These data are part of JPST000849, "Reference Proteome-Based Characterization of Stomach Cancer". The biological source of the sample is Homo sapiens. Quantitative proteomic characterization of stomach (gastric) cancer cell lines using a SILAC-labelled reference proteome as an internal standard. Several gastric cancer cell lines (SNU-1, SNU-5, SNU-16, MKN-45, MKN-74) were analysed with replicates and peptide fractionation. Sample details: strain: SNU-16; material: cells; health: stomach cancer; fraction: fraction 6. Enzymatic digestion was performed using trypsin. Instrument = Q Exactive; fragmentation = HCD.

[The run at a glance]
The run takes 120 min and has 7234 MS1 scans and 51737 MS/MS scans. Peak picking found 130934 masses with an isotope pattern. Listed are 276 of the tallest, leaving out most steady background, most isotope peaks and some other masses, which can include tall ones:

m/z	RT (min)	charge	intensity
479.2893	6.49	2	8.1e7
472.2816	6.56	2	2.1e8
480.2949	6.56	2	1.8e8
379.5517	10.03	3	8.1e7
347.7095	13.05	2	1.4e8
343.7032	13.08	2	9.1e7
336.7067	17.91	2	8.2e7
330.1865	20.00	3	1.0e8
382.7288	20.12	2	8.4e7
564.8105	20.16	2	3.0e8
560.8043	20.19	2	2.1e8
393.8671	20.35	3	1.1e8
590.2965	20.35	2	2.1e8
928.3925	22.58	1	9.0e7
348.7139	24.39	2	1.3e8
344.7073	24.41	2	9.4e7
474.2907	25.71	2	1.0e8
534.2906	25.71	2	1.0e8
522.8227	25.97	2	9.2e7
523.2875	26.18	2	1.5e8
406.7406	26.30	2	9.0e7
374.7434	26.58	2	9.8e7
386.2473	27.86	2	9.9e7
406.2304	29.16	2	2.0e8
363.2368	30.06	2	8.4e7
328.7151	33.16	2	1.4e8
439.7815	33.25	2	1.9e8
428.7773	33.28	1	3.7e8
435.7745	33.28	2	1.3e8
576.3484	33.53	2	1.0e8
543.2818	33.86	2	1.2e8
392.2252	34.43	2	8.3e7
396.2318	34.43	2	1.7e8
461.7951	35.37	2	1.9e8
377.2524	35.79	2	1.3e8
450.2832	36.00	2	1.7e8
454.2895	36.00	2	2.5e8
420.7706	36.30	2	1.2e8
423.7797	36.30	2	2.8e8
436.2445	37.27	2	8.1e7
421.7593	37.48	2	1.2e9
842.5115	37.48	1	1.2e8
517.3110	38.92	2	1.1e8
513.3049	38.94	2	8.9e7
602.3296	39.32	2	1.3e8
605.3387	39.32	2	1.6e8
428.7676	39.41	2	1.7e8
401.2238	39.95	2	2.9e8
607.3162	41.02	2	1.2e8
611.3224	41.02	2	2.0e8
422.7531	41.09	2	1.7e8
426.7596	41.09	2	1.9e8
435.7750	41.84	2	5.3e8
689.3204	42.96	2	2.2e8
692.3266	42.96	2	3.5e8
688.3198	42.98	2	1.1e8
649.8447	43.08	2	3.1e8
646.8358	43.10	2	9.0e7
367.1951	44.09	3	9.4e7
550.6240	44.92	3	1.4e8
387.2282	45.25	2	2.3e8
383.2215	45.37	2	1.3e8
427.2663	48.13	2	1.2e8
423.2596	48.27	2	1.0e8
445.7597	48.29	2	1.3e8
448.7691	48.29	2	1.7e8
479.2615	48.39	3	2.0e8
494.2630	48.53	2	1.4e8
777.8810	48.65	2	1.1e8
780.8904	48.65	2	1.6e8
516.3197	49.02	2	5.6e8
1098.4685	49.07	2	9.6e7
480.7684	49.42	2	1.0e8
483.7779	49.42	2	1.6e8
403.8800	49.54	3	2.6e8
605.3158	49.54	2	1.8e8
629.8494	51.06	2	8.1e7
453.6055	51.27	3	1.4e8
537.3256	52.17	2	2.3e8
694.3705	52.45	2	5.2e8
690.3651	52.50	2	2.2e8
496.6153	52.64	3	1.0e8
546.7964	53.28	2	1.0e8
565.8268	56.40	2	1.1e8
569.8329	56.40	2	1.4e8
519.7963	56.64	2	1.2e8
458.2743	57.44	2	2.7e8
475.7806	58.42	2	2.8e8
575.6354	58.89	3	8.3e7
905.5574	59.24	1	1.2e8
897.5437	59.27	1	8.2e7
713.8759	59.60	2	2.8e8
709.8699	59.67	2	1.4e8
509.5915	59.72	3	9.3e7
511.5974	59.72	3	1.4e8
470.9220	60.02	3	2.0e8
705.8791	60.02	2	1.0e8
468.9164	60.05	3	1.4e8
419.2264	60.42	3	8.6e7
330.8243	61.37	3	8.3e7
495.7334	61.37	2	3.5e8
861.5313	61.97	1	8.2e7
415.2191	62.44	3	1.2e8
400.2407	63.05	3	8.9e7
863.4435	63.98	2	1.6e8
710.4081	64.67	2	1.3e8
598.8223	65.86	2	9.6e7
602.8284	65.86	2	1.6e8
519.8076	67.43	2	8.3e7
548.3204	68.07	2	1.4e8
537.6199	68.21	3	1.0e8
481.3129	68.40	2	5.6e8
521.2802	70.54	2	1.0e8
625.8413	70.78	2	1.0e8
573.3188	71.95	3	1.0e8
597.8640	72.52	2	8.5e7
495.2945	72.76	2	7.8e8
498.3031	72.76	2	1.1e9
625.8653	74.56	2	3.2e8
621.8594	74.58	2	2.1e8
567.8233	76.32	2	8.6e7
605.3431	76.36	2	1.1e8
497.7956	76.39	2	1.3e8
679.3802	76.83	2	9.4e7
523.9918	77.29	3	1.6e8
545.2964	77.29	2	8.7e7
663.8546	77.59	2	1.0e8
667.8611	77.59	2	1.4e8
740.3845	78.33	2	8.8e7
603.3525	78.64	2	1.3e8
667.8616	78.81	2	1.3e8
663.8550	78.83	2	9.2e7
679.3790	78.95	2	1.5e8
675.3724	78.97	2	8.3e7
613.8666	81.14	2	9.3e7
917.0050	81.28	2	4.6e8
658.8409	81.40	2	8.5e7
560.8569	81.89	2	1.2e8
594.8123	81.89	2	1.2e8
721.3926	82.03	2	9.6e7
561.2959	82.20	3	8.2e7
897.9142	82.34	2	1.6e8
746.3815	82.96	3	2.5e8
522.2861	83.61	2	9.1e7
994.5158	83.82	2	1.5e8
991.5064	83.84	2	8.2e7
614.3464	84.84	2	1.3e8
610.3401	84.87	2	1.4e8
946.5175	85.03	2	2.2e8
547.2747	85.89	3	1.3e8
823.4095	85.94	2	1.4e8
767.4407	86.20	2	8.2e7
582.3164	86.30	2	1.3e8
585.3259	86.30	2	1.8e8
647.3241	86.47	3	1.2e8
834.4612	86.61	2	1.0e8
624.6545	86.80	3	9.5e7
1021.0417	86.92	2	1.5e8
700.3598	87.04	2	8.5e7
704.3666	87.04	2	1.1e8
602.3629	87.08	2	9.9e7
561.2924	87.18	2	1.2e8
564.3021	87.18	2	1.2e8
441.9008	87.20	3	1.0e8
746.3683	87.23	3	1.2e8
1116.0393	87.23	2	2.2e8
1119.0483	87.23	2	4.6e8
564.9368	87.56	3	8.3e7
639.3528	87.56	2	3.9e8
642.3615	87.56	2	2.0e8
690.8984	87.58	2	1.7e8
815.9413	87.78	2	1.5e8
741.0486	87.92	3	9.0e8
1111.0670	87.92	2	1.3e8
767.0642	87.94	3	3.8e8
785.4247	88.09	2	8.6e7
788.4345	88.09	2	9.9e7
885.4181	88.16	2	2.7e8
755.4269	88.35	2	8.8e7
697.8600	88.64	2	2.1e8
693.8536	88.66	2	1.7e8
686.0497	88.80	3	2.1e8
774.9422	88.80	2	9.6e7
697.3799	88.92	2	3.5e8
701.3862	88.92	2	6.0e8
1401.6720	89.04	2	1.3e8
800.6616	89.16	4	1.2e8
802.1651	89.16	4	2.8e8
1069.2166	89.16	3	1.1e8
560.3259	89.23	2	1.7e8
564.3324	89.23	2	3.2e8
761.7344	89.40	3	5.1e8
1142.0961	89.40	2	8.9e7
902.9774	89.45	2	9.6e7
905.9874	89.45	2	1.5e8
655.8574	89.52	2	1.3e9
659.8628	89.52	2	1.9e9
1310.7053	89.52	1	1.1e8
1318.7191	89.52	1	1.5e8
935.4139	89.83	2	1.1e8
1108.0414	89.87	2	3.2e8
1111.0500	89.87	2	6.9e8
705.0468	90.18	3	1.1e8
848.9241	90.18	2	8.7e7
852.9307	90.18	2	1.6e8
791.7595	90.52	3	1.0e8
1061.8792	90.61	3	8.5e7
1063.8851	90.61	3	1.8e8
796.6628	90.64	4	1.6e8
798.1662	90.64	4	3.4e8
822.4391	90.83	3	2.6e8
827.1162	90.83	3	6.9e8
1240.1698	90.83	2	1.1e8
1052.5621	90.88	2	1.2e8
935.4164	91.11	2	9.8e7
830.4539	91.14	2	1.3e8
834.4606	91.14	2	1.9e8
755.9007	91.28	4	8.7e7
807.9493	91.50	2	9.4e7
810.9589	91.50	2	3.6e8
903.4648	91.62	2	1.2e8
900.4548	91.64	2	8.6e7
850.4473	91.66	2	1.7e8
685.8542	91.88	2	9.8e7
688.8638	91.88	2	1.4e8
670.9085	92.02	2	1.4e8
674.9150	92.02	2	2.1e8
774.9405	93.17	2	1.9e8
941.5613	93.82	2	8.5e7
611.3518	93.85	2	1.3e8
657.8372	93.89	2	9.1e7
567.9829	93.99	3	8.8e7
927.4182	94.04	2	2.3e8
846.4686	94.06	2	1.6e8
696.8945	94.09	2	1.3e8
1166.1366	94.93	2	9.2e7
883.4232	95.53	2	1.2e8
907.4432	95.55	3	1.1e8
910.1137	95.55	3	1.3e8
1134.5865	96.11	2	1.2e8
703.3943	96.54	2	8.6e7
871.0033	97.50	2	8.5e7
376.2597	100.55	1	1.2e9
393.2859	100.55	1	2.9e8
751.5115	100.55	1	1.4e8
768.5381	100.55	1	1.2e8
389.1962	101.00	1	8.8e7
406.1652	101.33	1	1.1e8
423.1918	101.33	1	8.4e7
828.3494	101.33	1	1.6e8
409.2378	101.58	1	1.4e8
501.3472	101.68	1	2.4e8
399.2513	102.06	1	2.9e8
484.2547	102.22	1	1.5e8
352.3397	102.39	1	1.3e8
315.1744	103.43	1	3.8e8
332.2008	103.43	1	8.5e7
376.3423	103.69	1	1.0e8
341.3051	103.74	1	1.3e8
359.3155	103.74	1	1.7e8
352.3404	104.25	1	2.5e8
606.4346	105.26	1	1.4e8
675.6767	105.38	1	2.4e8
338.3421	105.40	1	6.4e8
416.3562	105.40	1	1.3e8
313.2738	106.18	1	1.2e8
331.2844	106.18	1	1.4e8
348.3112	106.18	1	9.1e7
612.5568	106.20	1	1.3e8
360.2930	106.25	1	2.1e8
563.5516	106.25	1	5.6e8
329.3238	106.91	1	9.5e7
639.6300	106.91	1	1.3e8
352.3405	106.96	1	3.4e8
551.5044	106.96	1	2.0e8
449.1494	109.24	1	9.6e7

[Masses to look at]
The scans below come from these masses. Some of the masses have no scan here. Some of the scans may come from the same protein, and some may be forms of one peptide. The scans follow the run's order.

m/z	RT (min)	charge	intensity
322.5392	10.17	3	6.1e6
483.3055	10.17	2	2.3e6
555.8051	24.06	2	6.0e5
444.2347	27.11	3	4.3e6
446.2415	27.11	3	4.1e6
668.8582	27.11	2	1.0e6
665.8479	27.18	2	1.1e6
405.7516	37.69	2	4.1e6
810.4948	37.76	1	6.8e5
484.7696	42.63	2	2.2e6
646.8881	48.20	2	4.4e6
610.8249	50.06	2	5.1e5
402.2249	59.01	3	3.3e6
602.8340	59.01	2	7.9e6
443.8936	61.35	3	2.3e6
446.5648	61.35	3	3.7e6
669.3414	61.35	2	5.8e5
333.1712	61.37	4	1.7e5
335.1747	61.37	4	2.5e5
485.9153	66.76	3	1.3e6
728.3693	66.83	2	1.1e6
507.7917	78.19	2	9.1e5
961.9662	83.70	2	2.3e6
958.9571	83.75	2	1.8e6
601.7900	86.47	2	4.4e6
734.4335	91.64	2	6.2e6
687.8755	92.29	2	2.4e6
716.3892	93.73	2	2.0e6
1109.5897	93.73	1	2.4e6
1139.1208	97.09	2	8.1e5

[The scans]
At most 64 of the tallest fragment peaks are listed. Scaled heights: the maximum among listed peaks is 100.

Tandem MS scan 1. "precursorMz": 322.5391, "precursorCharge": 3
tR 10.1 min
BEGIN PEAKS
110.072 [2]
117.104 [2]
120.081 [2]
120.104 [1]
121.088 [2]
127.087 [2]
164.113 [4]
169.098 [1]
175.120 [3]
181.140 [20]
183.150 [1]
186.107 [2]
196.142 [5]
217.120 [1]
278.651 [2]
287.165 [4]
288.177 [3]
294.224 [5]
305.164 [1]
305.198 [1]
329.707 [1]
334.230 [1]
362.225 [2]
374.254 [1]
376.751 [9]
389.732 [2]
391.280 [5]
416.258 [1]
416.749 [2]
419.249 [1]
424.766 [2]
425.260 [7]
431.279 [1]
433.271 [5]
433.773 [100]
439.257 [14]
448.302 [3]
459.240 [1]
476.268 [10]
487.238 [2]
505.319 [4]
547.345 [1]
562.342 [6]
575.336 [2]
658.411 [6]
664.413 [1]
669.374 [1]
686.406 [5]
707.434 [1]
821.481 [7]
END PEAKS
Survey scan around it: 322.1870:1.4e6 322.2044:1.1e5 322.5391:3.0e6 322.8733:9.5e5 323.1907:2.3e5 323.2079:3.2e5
Candidate: R[Label:13C(6)]QGGLGPIR[Label:13C(6)]
P(correct): 90%
Source protein: Peroxiredoxin-4 (PRDX4, Q13162)
Explained peaks: 164.11 is y1-NH3, 181.14 is y1, 196.14 is y3++, 288.18 is b6++, 294.22 is y2, 329.71 is y7-NH3++, 374.25 is y3-NH3, 391.28 is y3, 431.28 is y4-NH3, 448.30 is y4, 547.35 is a6, 575.34 is b6, 658.41 is y7-NH3

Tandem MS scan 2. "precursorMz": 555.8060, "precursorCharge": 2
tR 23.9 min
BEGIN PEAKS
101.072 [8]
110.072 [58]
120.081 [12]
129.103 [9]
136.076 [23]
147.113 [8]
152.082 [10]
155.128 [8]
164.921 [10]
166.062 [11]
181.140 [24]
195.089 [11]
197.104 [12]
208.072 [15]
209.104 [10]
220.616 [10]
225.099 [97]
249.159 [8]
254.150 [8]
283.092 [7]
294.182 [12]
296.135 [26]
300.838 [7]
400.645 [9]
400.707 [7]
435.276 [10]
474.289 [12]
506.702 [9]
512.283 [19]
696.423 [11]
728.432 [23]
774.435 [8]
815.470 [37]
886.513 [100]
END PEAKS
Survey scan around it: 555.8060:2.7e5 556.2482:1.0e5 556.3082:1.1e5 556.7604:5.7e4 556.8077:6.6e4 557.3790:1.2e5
Candidate: SHASGTYLIR[Label:13C(6)]
P(correct): 99%
Source protein: Guanine nucleotide exchange factor VAV2 (VAV2, P52735)
Explained peaks: 110.07 is imm. H, 136.08 is imm. Y, 181.14 is y1, 197.10 is a2, 209.10 is HA internal, 225.10 is b2, 296.14 is b3, 512.28 is y9++, 728.43 is y6, 815.47 is y7, 886.51 is y8

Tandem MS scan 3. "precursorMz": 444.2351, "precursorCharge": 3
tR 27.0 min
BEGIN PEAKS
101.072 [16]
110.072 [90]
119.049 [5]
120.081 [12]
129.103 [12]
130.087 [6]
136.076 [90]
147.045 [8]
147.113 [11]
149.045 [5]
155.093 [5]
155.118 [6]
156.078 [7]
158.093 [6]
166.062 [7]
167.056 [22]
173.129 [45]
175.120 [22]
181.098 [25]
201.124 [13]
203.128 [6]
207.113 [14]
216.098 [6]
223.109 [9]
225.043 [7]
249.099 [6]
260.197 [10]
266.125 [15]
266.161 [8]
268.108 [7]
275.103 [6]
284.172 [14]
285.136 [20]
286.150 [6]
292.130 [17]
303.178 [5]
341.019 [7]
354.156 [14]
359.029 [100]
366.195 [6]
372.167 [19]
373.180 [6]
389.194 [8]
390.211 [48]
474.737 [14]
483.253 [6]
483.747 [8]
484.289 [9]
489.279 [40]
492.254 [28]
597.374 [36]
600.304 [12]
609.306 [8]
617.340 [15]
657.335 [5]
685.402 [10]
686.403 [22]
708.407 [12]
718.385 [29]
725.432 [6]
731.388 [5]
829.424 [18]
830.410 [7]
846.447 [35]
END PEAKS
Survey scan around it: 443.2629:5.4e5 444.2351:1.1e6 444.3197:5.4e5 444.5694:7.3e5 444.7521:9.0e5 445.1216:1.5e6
Candidate: LSFHQTQVSQR
P(correct): 99%
Source protein: FAST kinase domain-containing protein 4 (TBRG4, Q969Z0)
Explained peaks: 101.07 is imm. Q, 110.07 is imm. H, 120.08 is imm. F, 158.09 is y1-NH3, 173.13 is a2, 175.12 is y1, 201.12 is b2, 216.10 is SQ internal, 266.13 is HQ internal, 285.14 is FH internal, 286.15 is y2-NH3, 303.18 is y2, 354.16 is SFH-H2O internal, 372.17 is SFH internal, 373.18 is y3-NH3, 390.21 is y3, 483.25 is y8-H2O++, 483.75 is y8-NH3++, 489.28 is y4, 492.25 is y8++, 609.31 is y10++, 617.34 is y5, 718.39 is y6, 829.42 is y7-NH3, 846.45 is y7

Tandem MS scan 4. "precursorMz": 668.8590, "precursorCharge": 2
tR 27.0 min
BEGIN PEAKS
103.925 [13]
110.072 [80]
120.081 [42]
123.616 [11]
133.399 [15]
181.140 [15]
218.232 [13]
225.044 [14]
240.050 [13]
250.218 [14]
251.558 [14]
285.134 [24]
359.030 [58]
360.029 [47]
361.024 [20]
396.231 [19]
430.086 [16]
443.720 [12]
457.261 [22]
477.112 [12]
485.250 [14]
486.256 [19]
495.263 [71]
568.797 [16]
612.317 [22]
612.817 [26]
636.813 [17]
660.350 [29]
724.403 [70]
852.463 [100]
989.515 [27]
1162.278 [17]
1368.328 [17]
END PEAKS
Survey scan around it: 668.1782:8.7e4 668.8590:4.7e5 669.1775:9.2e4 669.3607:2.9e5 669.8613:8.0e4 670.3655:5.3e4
Compared with scan 3, this peptide measures about 6.02 Da heavier. Shifted by that mass, divided by the ion's charge: that scan's y1 to 181.14, y3 to 396.23, y6 to 724.40, y7 to 852.46, y8++ to 495.26.
Candidate: LSFHQTQVSQR[Label:13C(6)]
P(correct): 99%
Source protein: FAST kinase domain-containing protein 4 (TBRG4, Q969Z0)
Explained peaks: 110.07 is imm. H, 120.08 is imm. F, 181.14 is y1, 285.13 is FH internal, 396.23 is y3, 485.25 is b4, 486.26 is y8-H2O++, 495.26 is y8++, 568.80 is y9++, 612.32 is y10++, 612.82 is y10++ M+1, 660.35 is p-NH3++, 724.40 is y6, 852.46 is y7, 989.52 is y8

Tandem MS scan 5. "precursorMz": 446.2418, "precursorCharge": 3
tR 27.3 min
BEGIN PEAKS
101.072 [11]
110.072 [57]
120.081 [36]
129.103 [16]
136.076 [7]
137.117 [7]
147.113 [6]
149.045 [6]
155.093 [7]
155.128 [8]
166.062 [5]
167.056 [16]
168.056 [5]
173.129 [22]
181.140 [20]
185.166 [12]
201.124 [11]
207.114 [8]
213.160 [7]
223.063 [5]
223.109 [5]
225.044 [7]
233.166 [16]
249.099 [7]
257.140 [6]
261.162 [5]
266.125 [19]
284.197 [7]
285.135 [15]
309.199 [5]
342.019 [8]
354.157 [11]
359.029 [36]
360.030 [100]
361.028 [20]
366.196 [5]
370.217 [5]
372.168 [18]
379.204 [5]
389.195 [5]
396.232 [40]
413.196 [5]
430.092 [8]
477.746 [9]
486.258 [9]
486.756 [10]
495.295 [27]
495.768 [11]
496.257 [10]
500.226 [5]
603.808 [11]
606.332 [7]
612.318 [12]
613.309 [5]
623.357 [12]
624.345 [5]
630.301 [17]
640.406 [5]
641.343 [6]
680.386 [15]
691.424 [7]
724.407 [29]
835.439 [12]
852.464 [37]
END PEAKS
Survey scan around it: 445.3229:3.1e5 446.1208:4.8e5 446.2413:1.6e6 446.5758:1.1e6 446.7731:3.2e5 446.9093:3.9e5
Same neutral mass as scan 4, at another charge and at about the same time. Recurring here: that scan's y1, y3, y6, y7 and y10++.
Candidate: LSFHQTQVSQR[Label:13C(6)]
P(correct): 99%
Source protein: FAST kinase domain-containing protein 4 (TBRG4, Q969Z0)
Explained peaks: 101.07 is imm. Q, 110.07 is imm. H, 120.08 is imm. F, 173.13 is a2, 181.14 is y1, 201.12 is b2, 257.14 is FH-CO internal, 266.13 is HQ internal, 285.14 is FH internal, 309.20 is y2, 354.16 is SFH-H2O internal, 372.17 is SFH internal, 379.20 is y3-NH3, 396.23 is y3, 413.20 is b7-NH3++, 486.26 is y8-H2O++, 486.76 is y8-NH3++, 495.30 is y4, 500.23 is SFHQ internal, 603.81 is y10-NH3++, 606.33 is y5-NH3, 612.32 is y10++, 613.31 is b5, 623.36 is y5, 724.41 is y6, 835.44 is y7-NH3, 852.46 is y7

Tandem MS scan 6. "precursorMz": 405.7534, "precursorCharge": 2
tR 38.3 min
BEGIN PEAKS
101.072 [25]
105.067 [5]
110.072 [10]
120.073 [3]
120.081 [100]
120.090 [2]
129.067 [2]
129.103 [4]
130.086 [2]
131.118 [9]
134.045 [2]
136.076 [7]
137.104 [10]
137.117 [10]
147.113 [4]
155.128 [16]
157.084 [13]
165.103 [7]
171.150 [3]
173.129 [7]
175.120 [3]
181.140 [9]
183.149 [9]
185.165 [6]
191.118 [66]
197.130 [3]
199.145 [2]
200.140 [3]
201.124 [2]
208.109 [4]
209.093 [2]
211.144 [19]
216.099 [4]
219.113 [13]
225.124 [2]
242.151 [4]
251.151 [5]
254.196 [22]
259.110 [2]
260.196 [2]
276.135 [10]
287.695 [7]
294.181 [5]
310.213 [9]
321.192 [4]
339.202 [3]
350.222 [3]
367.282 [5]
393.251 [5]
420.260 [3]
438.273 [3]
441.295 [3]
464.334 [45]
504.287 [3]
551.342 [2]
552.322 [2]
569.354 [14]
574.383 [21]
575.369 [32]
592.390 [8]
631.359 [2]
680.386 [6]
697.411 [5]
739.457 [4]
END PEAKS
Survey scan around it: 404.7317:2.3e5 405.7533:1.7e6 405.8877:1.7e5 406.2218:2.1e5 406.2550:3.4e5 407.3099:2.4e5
Candidate: AFQPLVK[Label:13C(6)15N(2)]
P(correct): 99%
Source protein: Deoxyribonuclease-2-alpha (DNASE2, O00115)
Explained peaks: 101.07 is imm. Q, 120.08 is imm. F, 137.12 is y1-H2O, 155.13 is y1, 183.15 is PL-CO internal, 191.12 is a2, 211.14 is PL internal, 219.11 is b2, 254.20 is y2, 276.14 is FQ internal, 310.21 is PLV internal, 339.20 is QPL internal, 367.28 is y3, 438.27 is QPLV internal, 464.33 is y4, 575.37 is y5-NH3, 592.39 is y5, 739.46 is y6

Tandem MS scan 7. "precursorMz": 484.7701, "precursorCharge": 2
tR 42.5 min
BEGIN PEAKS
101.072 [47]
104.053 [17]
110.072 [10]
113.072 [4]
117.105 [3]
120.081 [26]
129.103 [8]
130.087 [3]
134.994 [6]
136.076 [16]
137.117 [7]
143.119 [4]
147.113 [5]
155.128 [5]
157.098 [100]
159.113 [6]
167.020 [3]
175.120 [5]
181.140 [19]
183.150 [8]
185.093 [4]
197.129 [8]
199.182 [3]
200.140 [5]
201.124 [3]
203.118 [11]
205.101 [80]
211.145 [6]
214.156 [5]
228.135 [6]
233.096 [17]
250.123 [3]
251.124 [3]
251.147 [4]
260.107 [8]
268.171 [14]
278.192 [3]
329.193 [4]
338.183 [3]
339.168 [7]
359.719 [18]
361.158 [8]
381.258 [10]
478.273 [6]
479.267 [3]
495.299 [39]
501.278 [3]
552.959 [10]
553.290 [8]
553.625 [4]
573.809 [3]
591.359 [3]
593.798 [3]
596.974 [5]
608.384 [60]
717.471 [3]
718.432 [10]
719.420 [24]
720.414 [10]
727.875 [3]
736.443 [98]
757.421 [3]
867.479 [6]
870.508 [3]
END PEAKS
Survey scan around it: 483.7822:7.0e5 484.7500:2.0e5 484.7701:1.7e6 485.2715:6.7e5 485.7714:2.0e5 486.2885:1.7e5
Candidate: TMQLNLSR[Label:13C(6)]
P(correct): 99%
Source protein: E3 ubiquitin-protein ligase UBR4 (UBR4, Q5T4S7)
Explained peaks: 101.07 is imm. Q, 104.05 is imm. M, 181.14 is y1, 200.14 is LN-CO internal, 201.12 is LS internal, 205.10 is a2, 228.14 is LN internal, 233.10 is b2, 251.15 is y2-NH3, 260.11 is MQ internal, 268.17 is y2, 359.72 is y6-H2O++, 361.16 is b3, 381.26 is y3, 478.27 is y4-NH3, 495.30 is y4, 591.36 is y5-NH3, 608.38 is y5, 718.43 is y6-H2O, 719.42 is y6-NH3, 736.44 is y6, 867.48 is y7

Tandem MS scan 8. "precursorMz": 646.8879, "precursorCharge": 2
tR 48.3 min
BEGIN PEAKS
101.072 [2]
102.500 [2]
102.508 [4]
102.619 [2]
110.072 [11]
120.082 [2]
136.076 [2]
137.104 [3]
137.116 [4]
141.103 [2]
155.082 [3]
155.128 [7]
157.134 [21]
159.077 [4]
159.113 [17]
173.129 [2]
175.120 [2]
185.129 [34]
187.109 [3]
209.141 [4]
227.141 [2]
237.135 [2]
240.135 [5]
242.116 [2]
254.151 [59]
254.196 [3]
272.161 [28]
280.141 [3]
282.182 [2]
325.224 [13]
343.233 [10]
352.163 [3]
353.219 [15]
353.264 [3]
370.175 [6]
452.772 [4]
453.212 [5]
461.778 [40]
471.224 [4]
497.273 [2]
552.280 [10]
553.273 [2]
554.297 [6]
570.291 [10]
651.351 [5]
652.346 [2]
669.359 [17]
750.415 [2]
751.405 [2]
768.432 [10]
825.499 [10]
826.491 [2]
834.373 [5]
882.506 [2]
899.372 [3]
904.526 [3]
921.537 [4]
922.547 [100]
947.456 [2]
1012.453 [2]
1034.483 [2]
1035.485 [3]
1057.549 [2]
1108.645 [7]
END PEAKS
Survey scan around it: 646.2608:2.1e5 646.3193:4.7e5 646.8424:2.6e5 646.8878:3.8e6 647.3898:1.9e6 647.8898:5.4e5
Candidate: LASVPGSQTVVVK[Label:13C(6)15N(2)]
P(correct): 99%
Source protein: Podocalyxin (PODXL, O00592)
Explained peaks: 101.07 is imm. Q, 137.12 is y1-H2O, 155.08 is PG internal, 155.13 is y1, 157.13 is a2, 159.08 is AS internal, 159.11 is SV-CO internal, 185.13 is b2, 187.11 is SV internal, 242.12 is PGS internal, 254.15 is b3-H2O, 254.20 is y2, 272.16 is b3, 353.22 is b4-H2O, 353.26 is y3, 370.18 is PGSQ internal, 452.77 is y9-H2O++, 461.78 is y9++, 471.22 is PGSQT internal, 570.29 is PGSQTV internal, 825.50 is y8, 904.53 is y9-H2O, 922.55 is y9, 1108.65 is y11

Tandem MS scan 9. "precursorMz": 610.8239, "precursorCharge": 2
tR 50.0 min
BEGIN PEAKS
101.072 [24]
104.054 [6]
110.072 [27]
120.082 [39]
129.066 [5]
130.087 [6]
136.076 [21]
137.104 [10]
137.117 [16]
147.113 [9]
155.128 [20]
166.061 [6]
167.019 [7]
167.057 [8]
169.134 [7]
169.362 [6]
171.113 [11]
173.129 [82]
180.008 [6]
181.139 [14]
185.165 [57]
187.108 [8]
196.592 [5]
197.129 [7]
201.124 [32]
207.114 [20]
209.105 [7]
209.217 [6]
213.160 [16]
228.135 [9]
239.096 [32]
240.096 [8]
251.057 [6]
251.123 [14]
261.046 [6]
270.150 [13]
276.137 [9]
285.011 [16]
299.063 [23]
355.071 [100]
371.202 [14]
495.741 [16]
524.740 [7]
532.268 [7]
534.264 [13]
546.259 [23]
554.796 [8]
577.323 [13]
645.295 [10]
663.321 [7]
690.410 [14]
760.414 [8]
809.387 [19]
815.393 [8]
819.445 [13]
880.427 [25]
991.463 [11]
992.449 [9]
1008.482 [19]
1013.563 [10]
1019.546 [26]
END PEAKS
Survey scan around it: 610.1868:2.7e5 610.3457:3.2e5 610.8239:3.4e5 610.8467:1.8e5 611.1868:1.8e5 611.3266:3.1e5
Candidate: LVQAFQYTDK[Label:13C(6)15N(2)]
P(correct): 99%
Source protein: Peroxiredoxin-4 (PRDX4, Q13162)
Explained peaks: 101.07 is imm. Q, 120.08 is imm. F, 136.08 is imm. Y, 137.12 is y1-H2O, 155.13 is y1, 185.17 is a2, 213.16 is b2, 270.15 is y2, 371.20 is y3, 495.74 is y8-H2O++, 534.26 is y4, 645.30 is y5-NH3, 809.39 is y6, 880.43 is y7, 991.46 is y8-NH3, 1008.48 is y8

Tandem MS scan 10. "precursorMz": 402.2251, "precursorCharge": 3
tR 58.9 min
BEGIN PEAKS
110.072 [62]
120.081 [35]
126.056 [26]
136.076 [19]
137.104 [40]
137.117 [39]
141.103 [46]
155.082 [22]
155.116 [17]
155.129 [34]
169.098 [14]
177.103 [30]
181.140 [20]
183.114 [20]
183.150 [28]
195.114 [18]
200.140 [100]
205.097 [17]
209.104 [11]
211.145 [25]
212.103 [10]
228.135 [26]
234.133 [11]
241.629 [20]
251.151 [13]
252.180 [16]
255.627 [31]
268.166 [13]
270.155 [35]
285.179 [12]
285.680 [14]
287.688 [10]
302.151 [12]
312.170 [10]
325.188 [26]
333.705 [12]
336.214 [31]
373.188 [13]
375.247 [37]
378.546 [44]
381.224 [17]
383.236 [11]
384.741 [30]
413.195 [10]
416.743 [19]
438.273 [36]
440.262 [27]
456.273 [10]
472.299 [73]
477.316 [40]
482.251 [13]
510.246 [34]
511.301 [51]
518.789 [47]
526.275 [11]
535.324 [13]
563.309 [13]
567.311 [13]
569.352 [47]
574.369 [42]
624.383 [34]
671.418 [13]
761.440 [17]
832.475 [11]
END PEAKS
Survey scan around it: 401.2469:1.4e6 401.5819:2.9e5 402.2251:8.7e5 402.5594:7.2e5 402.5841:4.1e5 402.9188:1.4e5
Candidate: APGFAHLAGLDK[Label:13C(6)15N(2)]
P(correct): 99%
Source protein: NADH dehydrogenase [ubiquinone] iron-sulfur protein 2, mitochondrial (NDUFS2, O75306)
Explained peaks: 110.07 is imm. H, 120.08 is imm. F, 137.12 is y1-H2O, 141.10 is a2, 155.13 is y1, 169.10 is b2, 270.16 is y2, 302.15 is PGF internal, 373.19 is b4, 378.55 is y11+++, 381.22 is y7++, 383.24 is y3, 413.20 is GFAH internal, 416.74 is y8++, 440.26 is y4, 510.25 is PGFAH internal, 511.30 is y5, 518.79 is y10++, 567.31 is y11++, 624.38 is y6, 761.44 is y7, 832.48 is y8

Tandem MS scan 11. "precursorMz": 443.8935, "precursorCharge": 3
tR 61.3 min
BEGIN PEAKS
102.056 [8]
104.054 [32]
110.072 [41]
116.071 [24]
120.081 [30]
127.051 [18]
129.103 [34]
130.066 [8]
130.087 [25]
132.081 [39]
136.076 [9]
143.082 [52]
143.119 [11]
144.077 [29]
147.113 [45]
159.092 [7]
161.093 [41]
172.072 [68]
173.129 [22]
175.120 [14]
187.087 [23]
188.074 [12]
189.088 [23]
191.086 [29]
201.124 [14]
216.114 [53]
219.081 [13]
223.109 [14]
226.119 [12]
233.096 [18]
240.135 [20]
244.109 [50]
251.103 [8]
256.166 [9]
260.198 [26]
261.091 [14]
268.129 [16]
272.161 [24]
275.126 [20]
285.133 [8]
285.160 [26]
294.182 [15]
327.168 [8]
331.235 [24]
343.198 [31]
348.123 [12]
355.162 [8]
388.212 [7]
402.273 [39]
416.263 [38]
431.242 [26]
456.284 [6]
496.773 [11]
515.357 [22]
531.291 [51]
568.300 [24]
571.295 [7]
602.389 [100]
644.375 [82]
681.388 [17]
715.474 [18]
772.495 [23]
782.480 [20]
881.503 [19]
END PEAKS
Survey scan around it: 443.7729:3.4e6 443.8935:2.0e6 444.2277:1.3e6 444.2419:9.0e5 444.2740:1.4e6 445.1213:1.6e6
Candidate: TSMESLIHHFK
P(correct): 99%
Source protein: NADH dehydrogenase [ubiquinone] iron-sulfur protein 2, mitochondrial (NDUFS2, O75306)
Explained peaks: 102.06 is imm. E, 104.05 is imm. M, 110.07 is imm. H, 120.08 is imm. F, 129.10 is y1-H2O, 130.09 is y1-NH3, 147.11 is y1, 161.09 is a2, 189.09 is b2, 294.18 is y2, 348.12 is SME internal, 388.21 is IHH internal, 431.24 is y3, 496.77 is y8-H2O++, 568.30 is y4, 571.30 is y9++, 681.39 is y5, 881.50 is y7
Likely interfering peptide: NGLSLAALK, 2+, precursor 443.77. Ions: 172.07 is b2, 260.20 is y2, 331.24 is y3, 402.27 is y4, 515.36 is y5, 602.39 is y6, 715.47 is y7, 772.50 is y8

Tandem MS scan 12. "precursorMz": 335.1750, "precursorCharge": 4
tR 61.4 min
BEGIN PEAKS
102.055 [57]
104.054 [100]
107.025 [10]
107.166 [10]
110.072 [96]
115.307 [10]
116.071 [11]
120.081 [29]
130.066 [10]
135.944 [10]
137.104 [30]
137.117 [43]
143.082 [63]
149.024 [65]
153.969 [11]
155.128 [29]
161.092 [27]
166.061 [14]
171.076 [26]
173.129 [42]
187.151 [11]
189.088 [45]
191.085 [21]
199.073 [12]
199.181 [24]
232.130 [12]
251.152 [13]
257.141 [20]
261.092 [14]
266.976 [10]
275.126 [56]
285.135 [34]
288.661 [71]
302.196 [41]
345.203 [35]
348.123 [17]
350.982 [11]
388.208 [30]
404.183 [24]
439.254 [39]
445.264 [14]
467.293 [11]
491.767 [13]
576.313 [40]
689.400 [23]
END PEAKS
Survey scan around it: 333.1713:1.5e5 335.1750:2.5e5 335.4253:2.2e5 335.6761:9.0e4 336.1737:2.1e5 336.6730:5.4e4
Against scan 11, this peptide measures about 8.01 Da heavier. The peaks in common include that scan's b2. Moved by the same mass: scan 11's y1 to 155.13, y2 to 302.20, y3 to 439.25, y4 to 576.31, y5 to 689.40.
Candidate: TSMESLIHHFK[Label:13C(6)15N(2)]
P(correct): 99%
Source protein: NADH dehydrogenase [ubiquinone] iron-sulfur protein 2, mitochondrial (NDUFS2, O75306)
Explained peaks: 102.06 is imm. E, 104.05 is imm. M, 110.07 is imm. H, 120.08 is imm. F, 137.12 is y1-H2O, 155.13 is y1, 161.09 is a2, 171.08 is b2-H2O, 189.09 is b2, 251.15 is IH internal, 257.14 is HF-CO internal, 261.09 is ME internal, 275.13 is HH internal, 285.14 is HF internal, 288.66 is y4++, 302.20 is y2, 345.20 is y5++, 348.12 is SME internal, 388.21 is IHH internal, 439.25 is y3, 445.26 is y7++, 576.31 is y4, 689.40 is y5

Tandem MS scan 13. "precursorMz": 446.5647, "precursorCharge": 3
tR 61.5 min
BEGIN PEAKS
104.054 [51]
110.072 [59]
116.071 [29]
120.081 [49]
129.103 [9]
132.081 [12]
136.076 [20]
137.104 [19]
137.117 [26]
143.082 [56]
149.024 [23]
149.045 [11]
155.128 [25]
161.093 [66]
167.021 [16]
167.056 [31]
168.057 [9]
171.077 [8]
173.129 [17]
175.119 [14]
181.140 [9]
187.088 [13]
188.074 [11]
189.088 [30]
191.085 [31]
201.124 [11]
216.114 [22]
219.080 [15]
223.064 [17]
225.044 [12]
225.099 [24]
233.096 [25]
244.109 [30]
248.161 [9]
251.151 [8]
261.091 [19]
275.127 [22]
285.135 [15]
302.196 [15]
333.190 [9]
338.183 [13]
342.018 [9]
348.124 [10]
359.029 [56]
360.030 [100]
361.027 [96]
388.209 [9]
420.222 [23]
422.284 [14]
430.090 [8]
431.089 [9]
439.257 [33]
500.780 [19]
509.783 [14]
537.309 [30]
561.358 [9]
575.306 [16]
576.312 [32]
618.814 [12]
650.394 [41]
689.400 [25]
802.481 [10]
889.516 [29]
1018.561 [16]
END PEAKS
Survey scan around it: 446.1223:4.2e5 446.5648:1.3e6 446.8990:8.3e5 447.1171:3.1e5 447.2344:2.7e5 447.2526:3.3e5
Same neutral mass as scan 12, at another charge and at about the same time. Shared peaks include scan 12's b2, y1, y2, y3, y4 and y5.
Candidate: TSMESLIHHFK[Label:13C(6)15N(2)]
P(correct): 99%
Source protein: NADH dehydrogenase [ubiquinone] iron-sulfur protein 2, mitochondrial (NDUFS2, O75306)
Explained peaks: 104.05 is imm. M, 110.07 is imm. H, 120.08 is imm. F, 137.12 is y1-H2O, 155.13 is y1, 161.09 is a2, 171.08 is b2-H2O, 189.09 is b2, 302.20 is y2, 348.12 is SME internal, 388.21 is IHH internal, 439.26 is y3, 500.78 is y8-H2O++, 509.78 is y8++, 575.31 is y9++, 576.31 is y4, 618.81 is y10++, 689.40 is y5, 802.48 is y6, 889.52 is y7, 1018.56 is y8

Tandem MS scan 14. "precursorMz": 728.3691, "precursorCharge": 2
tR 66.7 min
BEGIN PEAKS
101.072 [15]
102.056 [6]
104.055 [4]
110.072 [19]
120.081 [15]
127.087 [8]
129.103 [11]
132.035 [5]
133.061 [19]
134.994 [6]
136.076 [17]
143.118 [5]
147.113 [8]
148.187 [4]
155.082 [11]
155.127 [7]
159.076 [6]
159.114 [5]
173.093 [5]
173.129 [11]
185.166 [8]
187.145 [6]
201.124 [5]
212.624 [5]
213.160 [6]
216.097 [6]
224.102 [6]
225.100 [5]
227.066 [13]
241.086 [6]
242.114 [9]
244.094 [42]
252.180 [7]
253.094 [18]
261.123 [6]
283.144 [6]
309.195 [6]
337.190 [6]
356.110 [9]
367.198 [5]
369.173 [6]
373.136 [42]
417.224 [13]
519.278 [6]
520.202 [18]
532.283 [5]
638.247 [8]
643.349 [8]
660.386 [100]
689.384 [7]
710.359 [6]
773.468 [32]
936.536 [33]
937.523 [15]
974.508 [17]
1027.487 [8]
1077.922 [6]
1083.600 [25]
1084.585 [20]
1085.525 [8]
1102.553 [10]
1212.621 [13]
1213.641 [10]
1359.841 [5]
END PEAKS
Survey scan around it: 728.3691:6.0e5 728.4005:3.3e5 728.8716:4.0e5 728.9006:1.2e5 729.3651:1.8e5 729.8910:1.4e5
Candidate: DQEFYIPYRPK
P(correct): 99%
Source protein: ATP-dependent RNA helicase DDX54 (DDX54, Q8TDD1)
Explained peaks: 101.07 is imm. Q, 102.06 is imm. E, 120.08 is imm. F, 129.10 is y1-H2O, 136.08 is imm. Y, 147.11 is y1, 216.10 is a2, 227.07 is b2-NH3, 244.09 is b2, 261.12 is PY internal, 356.11 is b3-NH3, 373.14 is b3, 417.22 is PYR internal, 520.20 is b4, 643.35 is y5-NH3, 660.39 is y5, 773.47 is y6, 936.54 is y7, 1083.60 is y8

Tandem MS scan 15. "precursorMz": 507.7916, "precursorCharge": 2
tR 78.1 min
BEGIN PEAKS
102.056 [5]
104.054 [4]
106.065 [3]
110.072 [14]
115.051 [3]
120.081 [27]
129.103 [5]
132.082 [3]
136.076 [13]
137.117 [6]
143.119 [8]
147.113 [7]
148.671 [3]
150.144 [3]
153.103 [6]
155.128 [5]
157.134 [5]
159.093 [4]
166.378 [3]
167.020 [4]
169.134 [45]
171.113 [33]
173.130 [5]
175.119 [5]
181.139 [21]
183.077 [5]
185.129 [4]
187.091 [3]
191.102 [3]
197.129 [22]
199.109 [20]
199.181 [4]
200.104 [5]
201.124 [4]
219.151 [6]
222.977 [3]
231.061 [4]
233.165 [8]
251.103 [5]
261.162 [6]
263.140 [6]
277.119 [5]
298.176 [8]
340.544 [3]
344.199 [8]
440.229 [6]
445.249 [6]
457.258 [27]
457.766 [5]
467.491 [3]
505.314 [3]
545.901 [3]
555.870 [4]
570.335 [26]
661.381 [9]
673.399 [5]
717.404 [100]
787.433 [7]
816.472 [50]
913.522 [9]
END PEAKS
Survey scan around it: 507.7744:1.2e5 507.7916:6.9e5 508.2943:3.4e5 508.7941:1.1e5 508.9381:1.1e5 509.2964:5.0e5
Candidate: TPVFIFER[Label:13C(6)]
P(correct): 99%
Source protein: E3 ubiquitin-protein ligase UBR4 (UBR4, Q5T4S7)
Explained peaks: 102.06 is imm. E, 120.08 is imm. F, 169.13 is PV-CO internal, 171.11 is a2, 181.14 is y1, 197.13 is PV internal, 199.11 is b2, 233.17 is FI-CO internal, 261.16 is FI internal, 277.12 is FE internal, 298.18 is b3, 344.20 is PVF internal, 445.25 is b4, 570.34 is y4, 717.40 is y5, 816.47 is y6, 913.52 is y7

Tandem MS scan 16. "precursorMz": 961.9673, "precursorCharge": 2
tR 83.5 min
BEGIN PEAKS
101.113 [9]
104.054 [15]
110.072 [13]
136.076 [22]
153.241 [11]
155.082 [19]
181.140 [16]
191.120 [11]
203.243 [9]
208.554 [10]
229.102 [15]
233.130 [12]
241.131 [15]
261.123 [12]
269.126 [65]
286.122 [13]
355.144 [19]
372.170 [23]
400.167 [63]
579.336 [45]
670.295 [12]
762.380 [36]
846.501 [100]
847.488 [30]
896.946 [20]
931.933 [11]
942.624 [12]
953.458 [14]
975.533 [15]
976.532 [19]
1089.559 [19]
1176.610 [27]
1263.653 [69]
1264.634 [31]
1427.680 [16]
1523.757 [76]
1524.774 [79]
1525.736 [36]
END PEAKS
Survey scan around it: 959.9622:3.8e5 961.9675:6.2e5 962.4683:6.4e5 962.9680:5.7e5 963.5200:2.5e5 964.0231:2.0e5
Candidate: MPGNPYSSNEPGIGPLMR[Label:13C(6)]
P(correct): 99%
Source protein: E3 ubiquitin-protein ligase UBR4 (UBR4, Q5T4S7)
Explained peaks: 104.05 is imm. M, 136.08 is imm. Y, 155.08 is PG internal, 181.14 is y1, 229.10 is b2, 233.13 is PY-CO internal, 261.12 is PY internal, 269.13 is PGN internal, 286.12 is b3, 372.17 is a4, 400.17 is b4, 579.34 is y5, 762.38 is y14++, 846.50 is y8, 953.46 is p-NH3++, 975.53 is y9, 976.53 is y9 M+1, 1176.61 is y11, 1263.65 is y12, 1523.76 is y14

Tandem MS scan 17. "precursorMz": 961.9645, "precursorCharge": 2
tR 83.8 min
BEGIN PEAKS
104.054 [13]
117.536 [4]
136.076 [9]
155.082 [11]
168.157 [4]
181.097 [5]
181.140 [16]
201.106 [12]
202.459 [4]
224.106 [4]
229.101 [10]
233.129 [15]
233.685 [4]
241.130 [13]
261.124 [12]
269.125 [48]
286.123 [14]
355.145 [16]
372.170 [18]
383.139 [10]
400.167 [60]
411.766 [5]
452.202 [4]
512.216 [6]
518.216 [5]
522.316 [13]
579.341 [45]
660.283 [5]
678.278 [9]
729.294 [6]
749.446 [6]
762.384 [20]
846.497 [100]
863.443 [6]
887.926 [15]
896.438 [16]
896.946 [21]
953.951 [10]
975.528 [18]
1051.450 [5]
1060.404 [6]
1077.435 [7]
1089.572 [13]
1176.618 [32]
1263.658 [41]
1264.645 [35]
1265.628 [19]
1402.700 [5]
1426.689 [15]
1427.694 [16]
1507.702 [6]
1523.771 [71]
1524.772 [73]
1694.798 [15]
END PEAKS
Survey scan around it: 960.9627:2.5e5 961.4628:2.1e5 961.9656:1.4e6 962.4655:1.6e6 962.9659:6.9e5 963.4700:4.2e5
Same precursor as scan 16 and at about the same time. Recurring here: scan 16's y1, y5, y8, y9, y11, y12, y14 and y14++.
Candidate: MPGNPYSSNEPGIGPLMR[Label:13C(6)]
P(correct): 99%
Source protein: E3 ubiquitin-protein ligase UBR4 (UBR4, Q5T4S7)
Explained peaks: 104.05 is imm. M, 136.08 is imm. Y, 155.08 is PG internal, 181.14 is y1, 201.11 is a2, 229.10 is b2, 233.13 is PY-CO internal, 261.12 is PY internal, 269.13 is PGN internal, 286.12 is b3, 372.17 is a4, 383.14 is b4-NH3, 400.17 is b4, 522.32 is y4, 579.34 is y5, 660.28 is b6, 678.28 is PYSSNE internal, 729.29 is b7-H2O, 749.45 is y7, 762.38 is y14++, 846.50 is y8, 887.93 is y17-NH3++, 896.44 is y17++, 896.95 is y17++ M+1, 975.53 is y9, 1060.40 is b10-NH3, 1077.44 is b10, 1089.57 is y10, 1176.62 is y11, 1263.66 is y12, 1523.77 is y14, 1524.77 is y14 M+1

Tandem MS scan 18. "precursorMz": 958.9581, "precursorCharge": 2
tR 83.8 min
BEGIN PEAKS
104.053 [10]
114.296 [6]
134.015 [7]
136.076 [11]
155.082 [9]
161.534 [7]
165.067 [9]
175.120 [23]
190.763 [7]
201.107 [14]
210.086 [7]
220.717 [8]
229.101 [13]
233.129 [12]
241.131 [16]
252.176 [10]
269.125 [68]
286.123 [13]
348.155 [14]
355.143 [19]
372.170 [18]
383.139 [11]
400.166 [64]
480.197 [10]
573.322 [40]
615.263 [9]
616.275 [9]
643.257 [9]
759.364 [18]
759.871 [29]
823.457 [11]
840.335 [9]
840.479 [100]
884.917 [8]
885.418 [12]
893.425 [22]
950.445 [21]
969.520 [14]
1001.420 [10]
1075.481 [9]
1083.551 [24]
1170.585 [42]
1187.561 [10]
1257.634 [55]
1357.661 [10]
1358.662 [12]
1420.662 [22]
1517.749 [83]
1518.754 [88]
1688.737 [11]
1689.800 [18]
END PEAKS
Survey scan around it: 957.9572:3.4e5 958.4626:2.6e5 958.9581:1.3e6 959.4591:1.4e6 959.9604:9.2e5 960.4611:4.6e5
Compared with scan 17, this peptide measures about 6.01 Da lighter. The peaks in common include that scan's b2, b3 and b4. Moved by the same mass: that scan's y5 to 573.32, y8 to 840.48, y9 to 969.52, y10 to 1083.55, y11 to 1170.59.
Candidate: MPGNPYSSNEPGIGPLMR
P(correct): 99%
Source protein: E3 ubiquitin-protein ligase UBR4 (UBR4, Q5T4S7)
Explained peaks: 104.05 is imm. M, 136.08 is imm. Y, 155.08 is PG internal, 175.12 is y1, 201.11 is a2, 229.10 is b2, 269.13 is PGN internal, 286.12 is b3, 348.16 is PYS internal, 372.17 is a4, 383.14 is b4-NH3, 400.17 is b4, 480.20 is b5-NH3, 573.32 is y5, 616.28 is PGNPYS internal, 643.26 is b6-NH3, 759.36 is y14++, 759.87 is y14++ M+1, 823.46 is y8-NH3, 840.48 is y8, 884.92 is y17-NH3++, 885.42 is y17-NH3++ M+1, 893.43 is y17++, 950.45 is p-NH3++, 969.52 is y9, 1083.55 is y10, 1170.59 is y11, 1257.63 is y12, 1420.66 is y13, 1517.75 is y14, 1518.75 is y14 M+1

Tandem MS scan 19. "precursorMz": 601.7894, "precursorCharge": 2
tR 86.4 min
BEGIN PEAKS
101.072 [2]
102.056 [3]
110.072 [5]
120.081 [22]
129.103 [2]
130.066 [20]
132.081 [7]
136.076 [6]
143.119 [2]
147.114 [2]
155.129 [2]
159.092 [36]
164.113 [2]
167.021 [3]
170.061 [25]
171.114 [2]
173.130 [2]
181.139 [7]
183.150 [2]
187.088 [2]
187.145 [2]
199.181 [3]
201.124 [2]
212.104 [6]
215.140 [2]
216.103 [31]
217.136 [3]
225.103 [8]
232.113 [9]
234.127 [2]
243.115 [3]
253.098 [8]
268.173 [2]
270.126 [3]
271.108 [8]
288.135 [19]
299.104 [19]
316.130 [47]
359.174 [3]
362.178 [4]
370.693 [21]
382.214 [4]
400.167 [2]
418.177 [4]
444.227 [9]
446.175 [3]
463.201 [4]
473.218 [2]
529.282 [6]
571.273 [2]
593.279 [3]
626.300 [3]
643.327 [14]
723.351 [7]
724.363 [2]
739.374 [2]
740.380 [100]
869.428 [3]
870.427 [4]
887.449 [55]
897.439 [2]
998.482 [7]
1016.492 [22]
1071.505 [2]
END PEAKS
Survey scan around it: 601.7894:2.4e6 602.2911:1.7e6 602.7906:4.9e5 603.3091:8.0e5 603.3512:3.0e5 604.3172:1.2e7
Candidate: WEFPNFNSR[Label:13C(6)]
P(correct): 99%
Source protein: FAST kinase domain-containing protein 4 (TBRG4, Q969Z0)
Explained peaks: 102.06 is imm. E, 120.08 is imm. F, 159.09 is imm. W, 164.11 is y1-NH3, 181.14 is y1, 212.10 is PN internal, 268.17 is y2, 288.14 is a2, 316.13 is b2, 359.17 is FPN internal, 362.18 is y6-NH3++, 370.69 is y6++, 382.21 is y3, 444.23 is y7++, 463.20 is b3, 473.22 is PNFN internal, 529.28 is y4, 593.28 is p-NH3++, 626.30 is y5-NH3, 643.33 is y5, 723.35 is y6-NH3, 740.38 is y6, 870.43 is y7-NH3, 887.45 is y7, 998.48 is y8-H2O, 1016.49 is y8

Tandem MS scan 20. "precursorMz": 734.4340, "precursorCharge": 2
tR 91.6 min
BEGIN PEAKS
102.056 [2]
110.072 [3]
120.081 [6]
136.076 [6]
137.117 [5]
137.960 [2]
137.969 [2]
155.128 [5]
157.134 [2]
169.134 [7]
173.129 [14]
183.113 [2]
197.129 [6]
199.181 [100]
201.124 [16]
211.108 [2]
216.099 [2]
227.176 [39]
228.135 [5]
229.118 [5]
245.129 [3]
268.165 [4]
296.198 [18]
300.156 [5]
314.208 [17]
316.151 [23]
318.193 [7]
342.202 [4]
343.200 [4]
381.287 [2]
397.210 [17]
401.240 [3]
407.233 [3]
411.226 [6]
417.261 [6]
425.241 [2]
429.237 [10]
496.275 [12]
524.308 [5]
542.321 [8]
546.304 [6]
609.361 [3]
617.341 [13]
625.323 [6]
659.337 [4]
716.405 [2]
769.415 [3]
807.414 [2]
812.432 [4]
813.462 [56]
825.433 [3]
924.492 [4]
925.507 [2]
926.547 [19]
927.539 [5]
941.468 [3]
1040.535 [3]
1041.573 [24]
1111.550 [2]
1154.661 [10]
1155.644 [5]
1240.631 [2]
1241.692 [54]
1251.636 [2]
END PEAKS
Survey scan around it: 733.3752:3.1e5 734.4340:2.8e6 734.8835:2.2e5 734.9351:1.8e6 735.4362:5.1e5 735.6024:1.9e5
Candidate: IISLDLPVAEVYK[Label:13C(6)15N(2)]
P(correct): 99%
Source protein: E3 ubiquitin-protein ligase UBR4 (UBR4, Q5T4S7)
Explained peaks: 102.06 is imm. E, 136.08 is imm. Y, 137.12 is y1-H2O, 155.13 is y1, 169.13 is PV-CO internal, 173.13 is IS-CO internal, 183.11 is IS-H2O internal, 197.13 is PV internal, 199.18 is a2, 201.12 is IS internal, 227.18 is b2, 229.12 is LD internal, 268.17 is PVA internal, 296.20 is b3-H2O, 300.16 is VAE internal, 314.21 is b3, 316.15 is SLD internal, 318.19 is y2, 342.20 is LDL internal, 397.21 is PVAE internal, 407.23 is y7++, 417.26 is y3, 425.24 is DLPV internal, 429.24 is ISLD internal, 496.28 is PVAEV internal, 524.31 is b5-H2O, 542.32 is b5, 546.30 is y4, 617.34 is y5, 716.41 is y6, 813.46 is y7, 926.55 is y8, 1041.57 is y9, 1154.66 is y10, 1241.69 is y11

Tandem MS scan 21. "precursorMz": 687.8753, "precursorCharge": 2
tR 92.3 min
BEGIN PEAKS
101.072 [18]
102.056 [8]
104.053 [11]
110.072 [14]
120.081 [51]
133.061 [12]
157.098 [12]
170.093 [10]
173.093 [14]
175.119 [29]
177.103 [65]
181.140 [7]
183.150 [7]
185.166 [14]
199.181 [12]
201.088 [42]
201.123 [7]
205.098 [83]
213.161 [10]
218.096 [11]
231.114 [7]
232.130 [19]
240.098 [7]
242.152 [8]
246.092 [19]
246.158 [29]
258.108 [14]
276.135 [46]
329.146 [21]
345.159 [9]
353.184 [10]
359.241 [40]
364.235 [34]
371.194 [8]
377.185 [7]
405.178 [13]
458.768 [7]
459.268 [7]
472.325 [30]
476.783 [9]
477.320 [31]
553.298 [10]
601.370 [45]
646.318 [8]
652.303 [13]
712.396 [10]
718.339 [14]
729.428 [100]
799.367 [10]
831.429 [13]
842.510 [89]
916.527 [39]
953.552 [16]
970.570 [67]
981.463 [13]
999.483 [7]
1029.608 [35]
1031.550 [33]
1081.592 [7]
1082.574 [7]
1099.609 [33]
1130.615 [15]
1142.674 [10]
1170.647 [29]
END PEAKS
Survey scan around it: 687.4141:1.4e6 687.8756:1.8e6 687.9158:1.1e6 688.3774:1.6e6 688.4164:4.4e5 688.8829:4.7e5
Candidate: GFAEQLQEIIAR
P(correct): 99%
Source protein: ATP-dependent RNA helicase DDX54 (DDX54, Q8TDD1)
Explained peaks: 101.07 is imm. Q, 102.06 is imm. E, 120.08 is imm. F, 173.09 is AE-CO internal, 175.12 is y1, 177.10 is a2, 201.09 is AE internal, 205.10 is b2, 240.10 is EQ-H2O internal, 242.15 is QL internal, 246.16 is y2, 258.11 is EQ internal, 276.14 is b3, 329.15 is AEQ internal, 353.18 is EQL-H2O internal, 359.24 is y3, 371.19 is EQL internal, 377.19 is a4, 405.18 is b4, 472.33 is y4, 476.78 is y8-H2O++, 601.37 is y5, 646.32 is b6, 712.40 is y6-NH3, 729.43 is y6, 842.51 is y7, 953.55 is y8-NH3, 970.57 is y8, 999.48 is b9-NH3, 1099.61 is y9, 1170.65 is y10

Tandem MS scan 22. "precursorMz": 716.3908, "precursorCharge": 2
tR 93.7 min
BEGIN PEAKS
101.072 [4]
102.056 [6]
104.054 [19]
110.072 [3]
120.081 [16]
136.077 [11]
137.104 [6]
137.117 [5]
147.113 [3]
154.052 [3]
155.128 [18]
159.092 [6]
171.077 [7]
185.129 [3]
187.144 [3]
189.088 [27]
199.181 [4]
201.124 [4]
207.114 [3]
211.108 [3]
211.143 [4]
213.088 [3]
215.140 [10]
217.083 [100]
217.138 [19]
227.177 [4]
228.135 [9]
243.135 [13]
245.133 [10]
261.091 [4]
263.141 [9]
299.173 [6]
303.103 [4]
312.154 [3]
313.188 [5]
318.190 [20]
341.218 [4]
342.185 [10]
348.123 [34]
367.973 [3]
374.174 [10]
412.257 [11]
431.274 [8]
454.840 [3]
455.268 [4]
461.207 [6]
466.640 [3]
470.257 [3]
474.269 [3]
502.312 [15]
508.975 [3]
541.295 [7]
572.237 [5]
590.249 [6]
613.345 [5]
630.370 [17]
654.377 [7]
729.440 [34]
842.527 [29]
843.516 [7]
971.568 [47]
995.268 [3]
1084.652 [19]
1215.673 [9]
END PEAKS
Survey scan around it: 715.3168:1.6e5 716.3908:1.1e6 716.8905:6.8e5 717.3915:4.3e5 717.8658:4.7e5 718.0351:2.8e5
Candidate: SEMLEIVQAIYK[Label:13C(6)15N(2)]
P(correct): 99%
Source protein: Hippocalcin-like protein 1 (HPCAL1, P37235)
Explained peaks: 101.07 is imm. Q, 102.06 is imm. E, 104.05 is imm. M, 136.08 is imm. Y, 137.12 is y1-H2O, 155.13 is y1, 185.13 is AI internal, 189.09 is a2, 215.14 is LE-CO internal, 217.08 is b2, 217.14 is ML-CO internal, 228.14 is VQ internal, 243.14 is LE internal, 245.13 is ML internal, 261.09 is EM internal, 299.17 is VQA internal, 313.19 is QAI internal, 318.19 is y2, 341.22 is IVQ internal, 348.12 is b3, 374.17 is EML internal, 412.26 is IVQA internal, 431.27 is y3, 461.21 is b4, 502.31 is y4, 572.24 is b5-H2O, 590.25 is b5, 613.35 is y5-NH3, 630.37 is y5, 729.44 is y6, 842.53 is y7, 971.57 is y8, 1084.65 is y9

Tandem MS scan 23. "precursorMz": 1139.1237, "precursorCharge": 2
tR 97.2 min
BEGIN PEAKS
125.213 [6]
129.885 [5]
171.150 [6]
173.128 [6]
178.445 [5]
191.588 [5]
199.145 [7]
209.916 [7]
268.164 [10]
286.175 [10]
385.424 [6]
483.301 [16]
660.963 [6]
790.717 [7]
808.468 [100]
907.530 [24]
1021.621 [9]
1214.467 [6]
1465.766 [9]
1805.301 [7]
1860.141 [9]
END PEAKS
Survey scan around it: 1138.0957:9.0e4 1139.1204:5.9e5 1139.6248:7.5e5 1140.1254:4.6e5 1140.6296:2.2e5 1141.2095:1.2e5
Candidate: VVSLNGELGDSWIVPLDNLTK[Label:13C(6)15N(2)]
P(correct): 90%
Source protein: Podocalyxin (PODXL, O00592)
Explained peaks: 171.15 is a2, 199.15 is b2, 268.16 is b3-H2O, 286.18 is b3, 483.30 is y4, 808.47 is y7, 907.53 is y8, 1465.77 is y13

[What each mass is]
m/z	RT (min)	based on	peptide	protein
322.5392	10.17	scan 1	R[Label:13C(6)]QGGLGPIR[Label:13C(6)]	PRDX4
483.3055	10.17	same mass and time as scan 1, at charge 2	R[Label:13C(6)]QGGLGPIR[Label:13C(6)]	PRDX4
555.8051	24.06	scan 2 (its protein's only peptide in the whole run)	SHASGTYLIR[Label:13C(6)]	VAV2 (rests on one peptide)
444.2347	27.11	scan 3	LSFHQTQVSQR	TBRG4
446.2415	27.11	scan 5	LSFHQTQVSQR[Label:13C(6)]	TBRG4
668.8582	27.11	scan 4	LSFHQTQVSQR[Label:13C(6)]	TBRG4
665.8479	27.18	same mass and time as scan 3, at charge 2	LSFHQTQVSQR	TBRG4
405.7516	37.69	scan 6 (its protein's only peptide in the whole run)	AFQPLVK[Label:13C(6)15N(2)]	DNASE2 (rests on one peptide)
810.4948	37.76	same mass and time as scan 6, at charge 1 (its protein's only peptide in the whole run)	AFQPLVK[Label:13C(6)15N(2)]	DNASE2 (rests on one peptide)
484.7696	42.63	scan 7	TMQLNLSR[Label:13C(6)]	UBR4
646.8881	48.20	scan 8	LASVPGSQTVVVK[Label:13C(6)15N(2)]	PODXL
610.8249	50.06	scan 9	LVQAFQYTDK[Label:13C(6)15N(2)]	PRDX4
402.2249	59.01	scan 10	APGFAHLAGLDK[Label:13C(6)15N(2)]	NDUFS2
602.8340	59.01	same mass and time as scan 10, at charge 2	APGFAHLAGLDK[Label:13C(6)15N(2)]	NDUFS2
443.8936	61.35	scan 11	TSMESLIHHFK	NDUFS2
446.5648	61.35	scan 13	TSMESLIHHFK[Label:13C(6)15N(2)]	NDUFS2
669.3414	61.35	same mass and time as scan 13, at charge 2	TSMESLIHHFK[Label:13C(6)15N(2)]	NDUFS2
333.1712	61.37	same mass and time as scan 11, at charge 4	TSMESLIHHFK	NDUFS2
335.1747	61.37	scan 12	TSMESLIHHFK[Label:13C(6)15N(2)]	NDUFS2
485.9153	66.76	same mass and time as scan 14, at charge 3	DQEFYIPYRPK	DDX54
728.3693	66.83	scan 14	DQEFYIPYRPK	DDX54
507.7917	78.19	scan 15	TPVFIFER[Label:13C(6)]	UBR4
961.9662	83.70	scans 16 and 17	MPGNPYSSNEPGIGPLMR[Label:13C(6)]	UBR4
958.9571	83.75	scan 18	MPGNPYSSNEPGIGPLMR	UBR4
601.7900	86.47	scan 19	WEFPNFNSR[Label:13C(6)]	TBRG4
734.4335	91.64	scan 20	IISLDLPVAEVYK[Label:13C(6)15N(2)]	UBR4
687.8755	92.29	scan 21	GFAEQLQEIIAR	DDX54
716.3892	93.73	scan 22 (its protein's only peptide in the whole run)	SEMLEIVQAIYK[Label:13C(6)15N(2)]	HPCAL1 (rests on one peptide)
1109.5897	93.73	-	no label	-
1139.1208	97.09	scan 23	VVSLNGELGDSWIVPLDNLTK[Label:13C(6)15N(2)]	PODXL

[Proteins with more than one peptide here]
- Scans 1 and 9: 2 peptides of Peroxiredoxin-4 (PRDX4, Q13162). These scans cover residues 165-173 and 231-240 of its 271 residues.
- Scans 3, 4, 5 and 19: 2 peptides of FAST kinase domain-containing protein 4 (TBRG4, Q969Z0). These scans cover residues 305-315 and 566-574 of its 631 residues.
- Scans 7, 15, 16, 17, 18 and 20: 4 peptides of E3 ubiquitin-protein ligase UBR4 (UBR4, Q5T4S7). These scans cover residues 2374-2381, 4327-4334, 4367-4384 and 4414-4426 of its 5183 residues.
- Scans 8 and 23: 2 peptides of Podocalyxin (PODXL, O00592). These scans cover residues 399-411 and 527-547 of its 558 residues.
- Scans 10, 11, 12 and 13: 2 peptides of NADH dehydrogenase [ubiquinone] iron-sulfur protein 2, mitochondrial (NDUFS2, O75306). These scans cover residues 373-383 and 426-437 of its 463 residues.
- Scans 14 and 21: 2 peptides of ATP-dependent RNA helicase DDX54 (DDX54, Q8TDD1). These scans cover residues 256-267 and 677-687 of its 881 residues.